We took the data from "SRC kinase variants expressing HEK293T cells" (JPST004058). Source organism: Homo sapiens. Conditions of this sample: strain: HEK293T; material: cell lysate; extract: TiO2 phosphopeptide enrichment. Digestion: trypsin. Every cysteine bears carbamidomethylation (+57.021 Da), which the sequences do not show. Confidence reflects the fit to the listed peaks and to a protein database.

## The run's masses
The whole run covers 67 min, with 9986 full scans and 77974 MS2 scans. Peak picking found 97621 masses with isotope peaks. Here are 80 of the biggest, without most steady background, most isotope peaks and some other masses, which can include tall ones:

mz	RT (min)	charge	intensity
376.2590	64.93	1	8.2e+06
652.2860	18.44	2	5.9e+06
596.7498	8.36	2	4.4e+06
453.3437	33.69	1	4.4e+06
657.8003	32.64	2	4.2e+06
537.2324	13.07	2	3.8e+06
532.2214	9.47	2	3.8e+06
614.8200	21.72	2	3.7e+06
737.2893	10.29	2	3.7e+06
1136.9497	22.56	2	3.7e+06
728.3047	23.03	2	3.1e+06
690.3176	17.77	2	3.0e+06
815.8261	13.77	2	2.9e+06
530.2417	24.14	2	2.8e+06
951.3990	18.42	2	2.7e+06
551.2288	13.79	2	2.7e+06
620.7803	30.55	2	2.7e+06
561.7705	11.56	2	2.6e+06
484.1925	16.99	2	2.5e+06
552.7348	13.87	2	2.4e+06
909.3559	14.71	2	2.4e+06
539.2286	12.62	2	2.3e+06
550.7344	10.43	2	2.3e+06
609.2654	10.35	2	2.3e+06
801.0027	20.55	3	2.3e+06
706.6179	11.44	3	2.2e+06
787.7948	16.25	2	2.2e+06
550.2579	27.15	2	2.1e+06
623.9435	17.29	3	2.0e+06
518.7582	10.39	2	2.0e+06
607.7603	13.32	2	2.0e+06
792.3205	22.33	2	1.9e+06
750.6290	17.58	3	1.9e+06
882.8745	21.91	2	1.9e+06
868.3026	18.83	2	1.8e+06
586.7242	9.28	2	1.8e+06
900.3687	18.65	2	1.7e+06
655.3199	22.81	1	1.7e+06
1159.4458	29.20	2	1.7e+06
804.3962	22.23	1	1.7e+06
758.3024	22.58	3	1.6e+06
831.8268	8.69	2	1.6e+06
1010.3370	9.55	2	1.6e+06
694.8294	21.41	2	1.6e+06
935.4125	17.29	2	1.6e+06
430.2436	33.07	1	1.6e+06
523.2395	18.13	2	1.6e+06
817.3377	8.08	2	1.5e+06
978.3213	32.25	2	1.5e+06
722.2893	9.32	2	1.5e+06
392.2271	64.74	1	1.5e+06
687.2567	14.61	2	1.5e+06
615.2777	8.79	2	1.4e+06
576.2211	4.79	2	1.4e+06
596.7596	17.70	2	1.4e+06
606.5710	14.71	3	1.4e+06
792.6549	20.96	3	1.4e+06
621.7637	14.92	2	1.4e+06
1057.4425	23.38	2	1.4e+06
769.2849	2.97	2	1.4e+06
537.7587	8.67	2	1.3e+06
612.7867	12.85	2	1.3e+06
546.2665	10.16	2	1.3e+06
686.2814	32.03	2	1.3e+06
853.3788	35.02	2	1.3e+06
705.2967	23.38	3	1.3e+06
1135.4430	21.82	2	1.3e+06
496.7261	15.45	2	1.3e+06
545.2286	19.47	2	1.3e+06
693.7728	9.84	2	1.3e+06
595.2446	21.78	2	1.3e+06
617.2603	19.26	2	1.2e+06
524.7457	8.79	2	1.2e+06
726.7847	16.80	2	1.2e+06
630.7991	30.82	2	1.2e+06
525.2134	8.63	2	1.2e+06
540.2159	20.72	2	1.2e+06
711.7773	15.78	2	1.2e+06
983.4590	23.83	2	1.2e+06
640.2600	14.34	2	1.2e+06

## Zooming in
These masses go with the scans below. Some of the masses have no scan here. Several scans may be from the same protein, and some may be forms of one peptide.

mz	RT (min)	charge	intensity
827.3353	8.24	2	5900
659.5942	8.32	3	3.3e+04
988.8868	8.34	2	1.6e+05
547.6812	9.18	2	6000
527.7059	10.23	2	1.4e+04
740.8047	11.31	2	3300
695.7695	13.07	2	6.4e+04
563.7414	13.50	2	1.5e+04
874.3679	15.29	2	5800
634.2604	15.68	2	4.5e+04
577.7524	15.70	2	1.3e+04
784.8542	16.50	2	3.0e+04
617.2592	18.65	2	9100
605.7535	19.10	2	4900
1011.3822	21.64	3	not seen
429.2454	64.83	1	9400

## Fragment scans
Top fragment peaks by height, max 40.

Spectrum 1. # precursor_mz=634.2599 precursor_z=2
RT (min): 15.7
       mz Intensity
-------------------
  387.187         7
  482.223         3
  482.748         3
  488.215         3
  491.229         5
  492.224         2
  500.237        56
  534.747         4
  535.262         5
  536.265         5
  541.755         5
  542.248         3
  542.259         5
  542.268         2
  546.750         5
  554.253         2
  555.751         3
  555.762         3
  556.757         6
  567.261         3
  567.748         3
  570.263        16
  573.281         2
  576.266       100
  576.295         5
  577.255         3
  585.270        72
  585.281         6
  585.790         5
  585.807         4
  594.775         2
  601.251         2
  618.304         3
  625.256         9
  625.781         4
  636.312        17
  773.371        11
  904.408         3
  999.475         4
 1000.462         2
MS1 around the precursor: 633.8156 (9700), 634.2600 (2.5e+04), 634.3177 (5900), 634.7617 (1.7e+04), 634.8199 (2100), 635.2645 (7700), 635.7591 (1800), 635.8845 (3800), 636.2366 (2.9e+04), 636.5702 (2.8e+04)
Fragment annotation: 387.19 -> y6++, 491.23 -> y8-H2O++, 500.24 -> y8++, 535.26 -> y4, 541.76 -> y9-H3PO4++, 542.26 -> y9-H3PO4++ isotope, 585.27 -> precursor-H3PO4++, 618.30 -> y5-H2O, 625.26 -> precursor-H2O++, 636.31 -> y5, 773.37 -> y6, 999.48 -> y8
Leading candidate: ST(+79.97)PEHTWSSR, fairly confident; S(+79.97)TPEHTWSSR, doubtful
Protein: Chromodomain-helicase-DNA-binding protein 1 (CHD1, O14646)

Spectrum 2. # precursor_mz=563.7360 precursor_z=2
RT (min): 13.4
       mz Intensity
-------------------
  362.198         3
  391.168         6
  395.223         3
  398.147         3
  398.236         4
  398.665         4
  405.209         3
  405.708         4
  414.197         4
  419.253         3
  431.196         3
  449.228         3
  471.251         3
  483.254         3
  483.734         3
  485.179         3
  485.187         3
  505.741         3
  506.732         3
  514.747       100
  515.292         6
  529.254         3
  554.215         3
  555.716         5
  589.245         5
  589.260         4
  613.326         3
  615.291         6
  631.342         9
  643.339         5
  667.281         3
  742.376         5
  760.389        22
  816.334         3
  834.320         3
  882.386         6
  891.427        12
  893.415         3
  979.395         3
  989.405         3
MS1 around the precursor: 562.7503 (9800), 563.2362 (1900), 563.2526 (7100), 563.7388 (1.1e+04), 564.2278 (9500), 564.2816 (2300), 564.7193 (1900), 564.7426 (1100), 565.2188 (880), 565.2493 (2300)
Fragment annotation: 362.20 -> y3, 398.15 -> b3, 485.18 -> b4, 514.75 -> precursor-H3PO4++, 631.34 -> y6-H3PO4, 667.28 -> b6-H3PO4, 760.39 -> y7-H3PO4, 882.39 -> b8-H3PO4, 891.43 -> y8-H3PO4, 989.41 -> y8
Leading candidate: HMESLS(+79.97)QSK, tentative; HMES(+79.97)LSQSK, doubtful; HMESLSQS(+79.97)K, doubtful
Protein: Enhancer of mRNA-decapping protein 3 (EDC3, Q96F86)

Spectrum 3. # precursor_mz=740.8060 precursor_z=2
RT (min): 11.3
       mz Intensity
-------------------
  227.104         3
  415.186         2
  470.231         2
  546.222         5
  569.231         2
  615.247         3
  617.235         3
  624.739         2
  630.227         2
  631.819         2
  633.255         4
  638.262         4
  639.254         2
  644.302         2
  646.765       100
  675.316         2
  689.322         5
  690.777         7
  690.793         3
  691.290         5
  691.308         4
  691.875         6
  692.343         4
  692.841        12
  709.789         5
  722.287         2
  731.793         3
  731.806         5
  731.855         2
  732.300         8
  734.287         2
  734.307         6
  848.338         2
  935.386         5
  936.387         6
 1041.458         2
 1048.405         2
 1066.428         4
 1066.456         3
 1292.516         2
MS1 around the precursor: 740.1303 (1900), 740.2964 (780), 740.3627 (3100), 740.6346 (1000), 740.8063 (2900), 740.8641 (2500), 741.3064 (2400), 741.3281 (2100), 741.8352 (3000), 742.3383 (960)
Fragment annotation: 227.10 -> internal-PE, 415.19 -> b4, 546.22 -> b5, 615.25 -> b6-H2O, 633.26 -> b6, 646.77 -> y11++, 731.79 -> precursor-H2O++, 732.30 -> precursor-NH3++, 734.31 -> y6, 848.34 -> y7, 935.39 -> y8, 936.39 -> y8 isotope, 1048.41 -> y9-H2O, 1066.43 -> y9, 1292.52 -> y11
Leading candidate: TSPEMSNSNNDER, fairly confident
Protein: Telomere-associated protein RIF1 (RIF1, Q5UIP0)

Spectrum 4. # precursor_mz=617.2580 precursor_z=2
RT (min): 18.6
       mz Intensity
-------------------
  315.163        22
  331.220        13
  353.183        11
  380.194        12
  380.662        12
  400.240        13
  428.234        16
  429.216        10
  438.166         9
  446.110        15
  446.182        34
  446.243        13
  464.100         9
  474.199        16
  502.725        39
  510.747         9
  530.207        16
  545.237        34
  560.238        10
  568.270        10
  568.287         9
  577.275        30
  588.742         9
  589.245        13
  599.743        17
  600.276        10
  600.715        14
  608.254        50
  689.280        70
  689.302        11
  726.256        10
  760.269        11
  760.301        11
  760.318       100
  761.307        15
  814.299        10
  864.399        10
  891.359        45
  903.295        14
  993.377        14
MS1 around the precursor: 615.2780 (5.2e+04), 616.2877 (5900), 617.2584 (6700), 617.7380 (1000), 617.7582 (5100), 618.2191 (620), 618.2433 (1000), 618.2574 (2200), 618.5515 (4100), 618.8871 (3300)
Fragment annotation: 331.22 -> y2, 380.66 -> y5++, 428.23 -> y3-H2O, 429.22 -> y3-NH3, 446.18 -> y6++, 446.24 -> y3, 474.20 -> b5, 502.73 -> y7++, 530.21 -> b9++, 545.24 -> b6, 560.24 -> y8++, 568.27 -> precursor-H3PO4++, 588.74 -> y9++, 608.25 -> precursor-H2O++, 689.28 -> y4, 760.32 -> y5, 891.36 -> y6, 903.30 -> b8
Leading candidate: GGDLMAY(+79.97)DRR, confident
Protein: Heterogeneous nuclear ribonucleoprotein K (HNRNPK, P61978)

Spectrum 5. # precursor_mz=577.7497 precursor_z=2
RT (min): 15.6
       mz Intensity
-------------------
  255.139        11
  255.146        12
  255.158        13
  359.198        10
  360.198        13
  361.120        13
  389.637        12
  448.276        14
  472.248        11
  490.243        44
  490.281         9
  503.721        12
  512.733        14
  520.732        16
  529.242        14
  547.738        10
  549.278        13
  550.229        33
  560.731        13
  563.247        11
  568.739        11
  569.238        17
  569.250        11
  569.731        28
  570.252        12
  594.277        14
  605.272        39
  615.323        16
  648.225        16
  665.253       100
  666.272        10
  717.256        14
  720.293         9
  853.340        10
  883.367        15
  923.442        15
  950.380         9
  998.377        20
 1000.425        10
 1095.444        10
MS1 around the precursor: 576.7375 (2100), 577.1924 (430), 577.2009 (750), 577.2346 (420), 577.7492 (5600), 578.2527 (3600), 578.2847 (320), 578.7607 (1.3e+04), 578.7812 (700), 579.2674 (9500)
Fragment annotation: 255.15 -> y2-NH3, 359.20 -> y3, 490.24 -> y4, 550.23 -> b4, 568.74 -> precursor-H2O++, 569.24 -> precursor-NH3++, 605.27 -> y5, 648.23 -> b5-NH3, 665.25 -> b5, 720.29 -> y6, 883.37 -> y7, 998.38 -> y8
Leading candidate: RDYDDMSPR, confident
Protein: Heterogeneous nuclear ribonucleoprotein K (HNRNPK, P61978)

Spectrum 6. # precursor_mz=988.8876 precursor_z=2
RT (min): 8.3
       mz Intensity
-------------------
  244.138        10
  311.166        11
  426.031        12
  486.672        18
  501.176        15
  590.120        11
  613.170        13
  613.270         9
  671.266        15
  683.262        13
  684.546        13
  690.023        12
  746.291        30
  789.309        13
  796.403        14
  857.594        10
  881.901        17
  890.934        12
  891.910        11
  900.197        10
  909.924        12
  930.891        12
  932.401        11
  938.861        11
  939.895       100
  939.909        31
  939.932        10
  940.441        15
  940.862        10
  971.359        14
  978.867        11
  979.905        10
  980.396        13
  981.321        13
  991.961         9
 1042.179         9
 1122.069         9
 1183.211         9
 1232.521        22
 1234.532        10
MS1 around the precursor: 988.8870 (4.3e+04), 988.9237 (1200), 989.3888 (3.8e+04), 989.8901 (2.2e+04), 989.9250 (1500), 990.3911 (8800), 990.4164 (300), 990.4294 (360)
Fragment annotation: none
Leading candidate: none found

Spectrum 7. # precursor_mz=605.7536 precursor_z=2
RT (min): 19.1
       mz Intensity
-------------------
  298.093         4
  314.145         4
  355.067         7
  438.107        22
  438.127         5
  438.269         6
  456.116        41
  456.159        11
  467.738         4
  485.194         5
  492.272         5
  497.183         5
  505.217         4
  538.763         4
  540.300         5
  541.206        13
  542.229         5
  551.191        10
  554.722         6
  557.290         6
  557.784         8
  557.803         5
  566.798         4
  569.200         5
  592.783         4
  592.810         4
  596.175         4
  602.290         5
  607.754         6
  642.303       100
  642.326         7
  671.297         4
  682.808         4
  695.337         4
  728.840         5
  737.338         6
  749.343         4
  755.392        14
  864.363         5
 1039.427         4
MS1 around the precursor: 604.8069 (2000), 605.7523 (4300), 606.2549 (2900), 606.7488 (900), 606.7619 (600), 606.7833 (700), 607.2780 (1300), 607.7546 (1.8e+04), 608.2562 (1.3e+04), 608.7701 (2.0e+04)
Fragment annotation: 355.07 -> b2, 438.11 -> b3-H2O, 456.12 -> b3, 541.21 -> a4, 551.19 -> b4-H2O, 569.20 -> b4, 642.30 -> y5, 755.39 -> y6
Leading candidate: (-17.03)-QY(+79.97)TIPCHTK, fairly confident
Protein: Chromodomain-helicase-DNA-binding protein 1 (CHD1, O14646)

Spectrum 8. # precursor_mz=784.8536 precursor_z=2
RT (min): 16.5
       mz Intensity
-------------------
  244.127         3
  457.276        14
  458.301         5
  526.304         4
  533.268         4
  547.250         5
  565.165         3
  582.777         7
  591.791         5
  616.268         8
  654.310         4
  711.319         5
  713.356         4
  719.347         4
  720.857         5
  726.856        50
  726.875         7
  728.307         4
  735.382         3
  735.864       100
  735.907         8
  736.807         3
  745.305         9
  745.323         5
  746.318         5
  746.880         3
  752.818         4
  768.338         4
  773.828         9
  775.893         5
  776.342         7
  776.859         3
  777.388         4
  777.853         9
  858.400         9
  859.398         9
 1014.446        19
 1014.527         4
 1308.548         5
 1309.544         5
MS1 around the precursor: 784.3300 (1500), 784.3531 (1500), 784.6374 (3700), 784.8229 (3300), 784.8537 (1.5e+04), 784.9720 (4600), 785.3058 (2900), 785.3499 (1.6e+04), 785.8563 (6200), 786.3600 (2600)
Fragment annotation: 244.13 -> y2-NH3, 457.28 -> y4, 526.30 -> y5-H3PO4, 616.27 -> b5, 711.32 -> y6, 735.86 -> precursor-H3PO4++, 745.31 -> b6, 776.34 -> precursor-NH3++, 858.40 -> b7, 859.40 -> b7 isotope, 1014.45 -> b9-H3PO4, 1308.55 -> b11, 1309.54 -> b11 isotope
Leading candidate: RSQEDEISS(+79.97)PVNK, leaning; RSQEDEIS(+79.97)SPVNK, doubtful
Protein: Telomere-associated protein RIF1 (RIF1, Q5UIP0)

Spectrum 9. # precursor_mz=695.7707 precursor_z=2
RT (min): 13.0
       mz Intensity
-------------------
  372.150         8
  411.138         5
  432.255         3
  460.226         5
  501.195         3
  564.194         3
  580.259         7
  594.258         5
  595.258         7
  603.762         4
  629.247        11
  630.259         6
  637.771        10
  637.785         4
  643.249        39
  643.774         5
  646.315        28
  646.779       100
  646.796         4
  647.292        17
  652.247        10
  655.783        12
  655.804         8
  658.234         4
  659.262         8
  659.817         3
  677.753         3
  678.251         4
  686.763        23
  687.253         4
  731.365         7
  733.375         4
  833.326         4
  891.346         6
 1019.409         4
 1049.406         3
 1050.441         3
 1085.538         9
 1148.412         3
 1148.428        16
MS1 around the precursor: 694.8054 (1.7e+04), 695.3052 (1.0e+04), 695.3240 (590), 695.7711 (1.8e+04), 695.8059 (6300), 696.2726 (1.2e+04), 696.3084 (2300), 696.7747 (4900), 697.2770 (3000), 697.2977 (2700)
Fragment annotation: 372.15 -> y3, 411.14 -> b3, 460.23 -> b4-H3PO4, 501.20 -> y4, 594.26 -> b11-H3PO4++, 643.25 -> b11++, 646.78 -> precursor-H3PO4++, 652.25 -> y11++, 659.26 -> y6, 686.76 -> precursor-H2O++, 687.25 -> precursor-NH3++, 833.33 -> y8, 1049.41 -> y10-H3PO4, 1050.44 -> b10-H3PO4, 1148.43 -> b10
Leading candidate: SRS(+79.97)FSSSAEEHS, tentative; S(+79.97)RSFSSSAEEHS, doubtful
Protein: Small glutamine-rich tetratricopeptide repeat-containing protein beta (SGTB, Q96EQ0)

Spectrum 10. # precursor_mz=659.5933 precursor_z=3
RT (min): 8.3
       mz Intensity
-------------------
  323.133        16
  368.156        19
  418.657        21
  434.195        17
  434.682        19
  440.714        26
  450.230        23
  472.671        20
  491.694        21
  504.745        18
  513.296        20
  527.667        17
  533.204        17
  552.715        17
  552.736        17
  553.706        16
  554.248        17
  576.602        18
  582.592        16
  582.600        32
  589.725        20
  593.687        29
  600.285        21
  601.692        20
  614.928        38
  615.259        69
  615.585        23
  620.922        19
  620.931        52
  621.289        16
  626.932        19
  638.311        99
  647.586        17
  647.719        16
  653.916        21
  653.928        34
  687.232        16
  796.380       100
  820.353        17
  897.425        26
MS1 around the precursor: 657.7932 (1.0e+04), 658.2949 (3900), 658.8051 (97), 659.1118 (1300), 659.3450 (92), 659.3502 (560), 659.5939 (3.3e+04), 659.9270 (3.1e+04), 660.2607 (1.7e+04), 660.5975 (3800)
Fragment annotation: 450.23 -> y4, 491.69 -> b9-H3PO4++, 600.29 -> b6-H3PO4, 621.29 -> y6-NH3, 626.93 -> precursor-H3PO4+++, 638.31 -> y6, 653.92 -> precursor-NH3+++, 796.38 -> y8, 897.43 -> y9
Leading candidate: S(+79.97)RTGSESS(+79.97)QTGTSTTSSR, doubtful; SRTGS(+79.97)ESS(+79.97)QTGTSTTSSR, doubtful; SRTGSES(+79.97)S(+79.97)QTGTSTTSSR, doubtful; S(+79.97)RTGSES(+79.97)SQTGTSTTSSR, doubtful
Protein: Eukaryotic translation initiation factor 4B (EIF4B, P23588), if the peptide is right

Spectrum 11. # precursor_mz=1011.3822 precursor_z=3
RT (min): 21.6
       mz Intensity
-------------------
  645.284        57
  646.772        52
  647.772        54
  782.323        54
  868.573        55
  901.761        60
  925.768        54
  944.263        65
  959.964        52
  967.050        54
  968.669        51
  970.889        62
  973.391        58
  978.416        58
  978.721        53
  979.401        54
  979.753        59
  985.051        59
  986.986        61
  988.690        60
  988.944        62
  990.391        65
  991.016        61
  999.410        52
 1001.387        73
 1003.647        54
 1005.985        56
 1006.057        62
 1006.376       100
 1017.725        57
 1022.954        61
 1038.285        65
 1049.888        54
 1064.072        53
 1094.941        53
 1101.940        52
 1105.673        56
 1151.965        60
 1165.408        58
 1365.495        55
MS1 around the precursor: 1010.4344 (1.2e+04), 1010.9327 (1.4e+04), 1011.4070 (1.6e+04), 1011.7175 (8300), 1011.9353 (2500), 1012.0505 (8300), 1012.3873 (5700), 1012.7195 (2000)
Fragment annotation: 782.32 -> b15-NH3++, 978.72 -> precursor-H3PO4+++, 1101.94 -> y19-H3PO4++
Leading candidate: SSLSNNECGSLDKTSPEMS(+79.97)NS(+79.97)NNDER, doubtful; SSLSNNECGSLDKTS(+79.97)PEMS(+79.97)NSNNDER, doubtful; SSLSNNECGSLDKTS(+79.97)PEMSNS(+79.97)NNDER, doubtful
Protein: Telomere-associated protein RIF1 (RIF1, Q5UIP0), if the peptide is right

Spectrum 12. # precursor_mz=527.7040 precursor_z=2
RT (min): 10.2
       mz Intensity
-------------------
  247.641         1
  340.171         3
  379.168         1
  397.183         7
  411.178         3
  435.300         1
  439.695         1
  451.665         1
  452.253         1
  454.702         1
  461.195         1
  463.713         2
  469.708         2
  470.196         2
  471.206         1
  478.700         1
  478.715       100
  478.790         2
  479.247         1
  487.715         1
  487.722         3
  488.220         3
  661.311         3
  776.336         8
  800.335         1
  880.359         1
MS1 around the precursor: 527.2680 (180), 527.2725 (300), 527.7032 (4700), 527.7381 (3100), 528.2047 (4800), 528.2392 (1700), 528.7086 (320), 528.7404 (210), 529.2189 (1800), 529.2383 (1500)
Fragment annotation: 397.18 -> y6-H3PO4++, 478.72 -> precursor-H3PO4++
Leading candidate: YDS(+79.97)DRYR, tentative
Protein: Eukaryotic translation initiation factor 4B (EIF4B, P23588), if the peptide is right

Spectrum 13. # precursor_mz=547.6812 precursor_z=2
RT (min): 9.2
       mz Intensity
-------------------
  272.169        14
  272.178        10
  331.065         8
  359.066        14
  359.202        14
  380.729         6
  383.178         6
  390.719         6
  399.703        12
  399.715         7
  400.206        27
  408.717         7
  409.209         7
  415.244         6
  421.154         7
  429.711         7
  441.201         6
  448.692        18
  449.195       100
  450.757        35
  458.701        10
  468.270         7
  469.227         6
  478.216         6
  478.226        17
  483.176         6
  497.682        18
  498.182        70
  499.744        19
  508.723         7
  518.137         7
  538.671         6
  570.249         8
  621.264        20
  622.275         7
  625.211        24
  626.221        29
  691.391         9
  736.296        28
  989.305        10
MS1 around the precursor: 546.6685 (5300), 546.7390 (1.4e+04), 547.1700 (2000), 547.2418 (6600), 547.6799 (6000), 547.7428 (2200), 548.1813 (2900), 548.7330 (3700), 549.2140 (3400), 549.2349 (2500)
Fragment annotation: 272.17 -> y2, 331.07 -> a2, 359.07 -> b2, 359.20 -> y3, 538.67 -> precursor-H2O++, 621.26 -> y5, 736.30 -> y6
Leading candidate: DY(+79.97)DDM(+15.99)SPR, confident
Protein: Heterogeneous nuclear ribonucleoprotein K (HNRNPK, P61978)

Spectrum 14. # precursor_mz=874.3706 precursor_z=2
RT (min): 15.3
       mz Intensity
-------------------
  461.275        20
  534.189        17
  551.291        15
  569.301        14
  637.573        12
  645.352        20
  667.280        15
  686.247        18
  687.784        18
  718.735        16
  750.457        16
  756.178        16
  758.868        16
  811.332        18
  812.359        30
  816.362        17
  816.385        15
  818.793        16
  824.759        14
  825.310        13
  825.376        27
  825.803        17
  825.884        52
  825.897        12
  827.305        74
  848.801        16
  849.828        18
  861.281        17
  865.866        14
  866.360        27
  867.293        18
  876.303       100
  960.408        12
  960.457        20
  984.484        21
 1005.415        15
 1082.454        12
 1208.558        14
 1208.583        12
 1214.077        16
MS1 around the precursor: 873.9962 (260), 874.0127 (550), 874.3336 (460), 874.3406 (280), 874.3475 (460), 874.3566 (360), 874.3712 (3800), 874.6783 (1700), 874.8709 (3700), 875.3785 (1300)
Fragment annotation: 461.28 -> y4, 569.30 -> b5-H3PO4, 645.35 -> y6, 667.28 -> b5, 686.25 -> b12-NH3++, 812.36 -> y7, 825.38 -> precursor-H3PO4++, 825.88 -> precursor-H3PO4++ isotope, 865.87 -> precursor-NH3++, 866.36 -> precursor-NH3++ isotope, 1005.42 -> b9-H3PO4
Leading candidate: LREST(+79.97)PGDS(+79.97)PSTVNK, tentative; LRES(+79.97)TPGDS(+79.97)PSTVNK, doubtful
Protein: Ubiquitin-associated protein 2 (UBAP2, Q5T6F2)

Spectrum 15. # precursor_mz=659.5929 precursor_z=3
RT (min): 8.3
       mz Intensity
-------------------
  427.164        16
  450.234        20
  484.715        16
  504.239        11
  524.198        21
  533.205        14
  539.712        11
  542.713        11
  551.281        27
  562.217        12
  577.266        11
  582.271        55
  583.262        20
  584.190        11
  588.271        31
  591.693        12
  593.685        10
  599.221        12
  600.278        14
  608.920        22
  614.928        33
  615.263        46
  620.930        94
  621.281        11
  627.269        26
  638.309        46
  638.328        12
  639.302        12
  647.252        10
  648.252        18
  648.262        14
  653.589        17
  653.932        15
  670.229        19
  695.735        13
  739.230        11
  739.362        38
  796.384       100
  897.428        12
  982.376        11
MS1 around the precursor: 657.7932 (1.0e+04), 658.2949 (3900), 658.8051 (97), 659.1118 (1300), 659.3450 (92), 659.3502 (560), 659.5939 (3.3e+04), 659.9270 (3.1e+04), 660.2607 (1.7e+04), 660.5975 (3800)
Fragment annotation: 450.23 -> y4, 504.24 -> y10-H2O++, 551.28 -> y5, 600.28 -> b6-H3PO4, 621.28 -> y6-NH3, 638.31 -> y6, 653.59 -> precursor-H2O+++, 670.23 -> b12++, 739.36 -> y7, 796.38 -> y8, 897.43 -> y9, 982.38 -> b9-H3PO4
Leading candidate: S(+79.97)RTGSES(+79.97)SQTGTSTTSSR, doubtful; S(+79.97)RTGSESS(+79.97)QTGTSTTSSR, doubtful; SRTGS(+79.97)ES(+79.97)SQTGTSTTSSR, doubtful; SRTGS(+79.97)ESS(+79.97)QTGTSTTSSR, doubtful
Protein: Eukaryotic translation initiation factor 4B (EIF4B, P23588), if the peptide is right

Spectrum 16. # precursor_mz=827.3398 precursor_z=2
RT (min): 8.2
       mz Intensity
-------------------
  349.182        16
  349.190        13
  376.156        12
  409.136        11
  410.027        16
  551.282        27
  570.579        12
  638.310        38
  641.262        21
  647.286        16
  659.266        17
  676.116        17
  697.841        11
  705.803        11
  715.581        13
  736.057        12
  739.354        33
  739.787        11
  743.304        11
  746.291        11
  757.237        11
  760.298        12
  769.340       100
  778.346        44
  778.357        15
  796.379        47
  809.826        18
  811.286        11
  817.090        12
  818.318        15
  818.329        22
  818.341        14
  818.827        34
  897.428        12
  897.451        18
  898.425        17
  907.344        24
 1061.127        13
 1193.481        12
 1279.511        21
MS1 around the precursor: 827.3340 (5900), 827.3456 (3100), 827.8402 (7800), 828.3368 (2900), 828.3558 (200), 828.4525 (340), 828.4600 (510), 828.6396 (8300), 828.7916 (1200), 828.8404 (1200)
Fragment annotation: 349.18 -> y3, 551.28 -> y5, 638.31 -> y6, 659.27 -> b7-H3PO4, 739.35 -> y7, 739.79 -> y14-NH3++, 757.24 -> b7, 778.35 -> precursor-H3PO4++, 778.36 -> y8-H2O, 796.38 -> y8, 818.33 -> precursor-H2O++, 818.83 -> precursor-NH3++, 897.43 -> y9, 1279.51 -> y12
Leading candidate: TGSESS(+79.97)QTGTSTTSSR, tentative; TGSES(+79.97)SQTGTSTTSSR, doubtful
Protein: Eukaryotic translation initiation factor 4B (EIF4B, P23588)

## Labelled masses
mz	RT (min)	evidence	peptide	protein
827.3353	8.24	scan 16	TGSESS(+79.97)QTGTSTTSSR (site uncertain)	EIF4B
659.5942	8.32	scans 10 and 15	S(+79.97)RTGSES(+79.97)SQTGTSTTSSR (only a guess)	EIF4B, if the peptide is right
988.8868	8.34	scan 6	unassigned	-
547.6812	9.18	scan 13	DY(+79.97)DDM(+15.99)SPR	HNRNPK
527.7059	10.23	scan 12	YDS(+79.97)DRYR (uncertain)	EIF4B, if the peptide is right
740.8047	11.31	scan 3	TSPEMSNSNNDER	RIF1
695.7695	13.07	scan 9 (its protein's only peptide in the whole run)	SRS(+79.97)FSSSAEEHS (site uncertain)	SGTB (rests on one peptide)
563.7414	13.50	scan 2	HMESLS(+79.97)QSK (site uncertain)	EDC3
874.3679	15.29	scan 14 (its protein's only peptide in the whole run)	LREST(+79.97)PGDS(+79.97)PSTVNK (site uncertain)	UBAP2 (rests on one peptide)
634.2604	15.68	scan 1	ST(+79.97)PEHTWSSR (site uncertain)	CHD1
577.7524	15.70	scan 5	RDYDDMSPR	HNRNPK
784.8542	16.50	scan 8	RSQEDEISS(+79.97)PVNK (site uncertain)	RIF1
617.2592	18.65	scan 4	GGDLMAY(+79.97)DRR	HNRNPK
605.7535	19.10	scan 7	(-17.03)-QY(+79.97)TIPCHTK	CHD1
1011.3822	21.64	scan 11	SSLSNNECGSLDKTSPEMS(+79.97)NS(+79.97)NNDER (only a guess)	RIF1, if the peptide is right
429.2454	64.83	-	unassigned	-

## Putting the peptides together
- Scans 1 and 7: 2 peptides of Chromodomain-helicase-DNA-binding protein 1 (CHD1, O14646). These scans cover residues 1237-1245 and 1699-1708 of its 1710 residues.
- Scans 3 and 8: 2 peptides of Telomere-associated protein RIF1 (RIF1, Q5UIP0). These scans cover residues 1161-1173 and 2188-2200 of its 2472 residues. Scan 11 may belong here too.
- Scans 4, 5 and 13: 3 peptides of Heterogeneous nuclear ribonucleoprotein K (HNRNPK, P61978). These scans cover residues 278-286 and 317-326 of its 463 residues.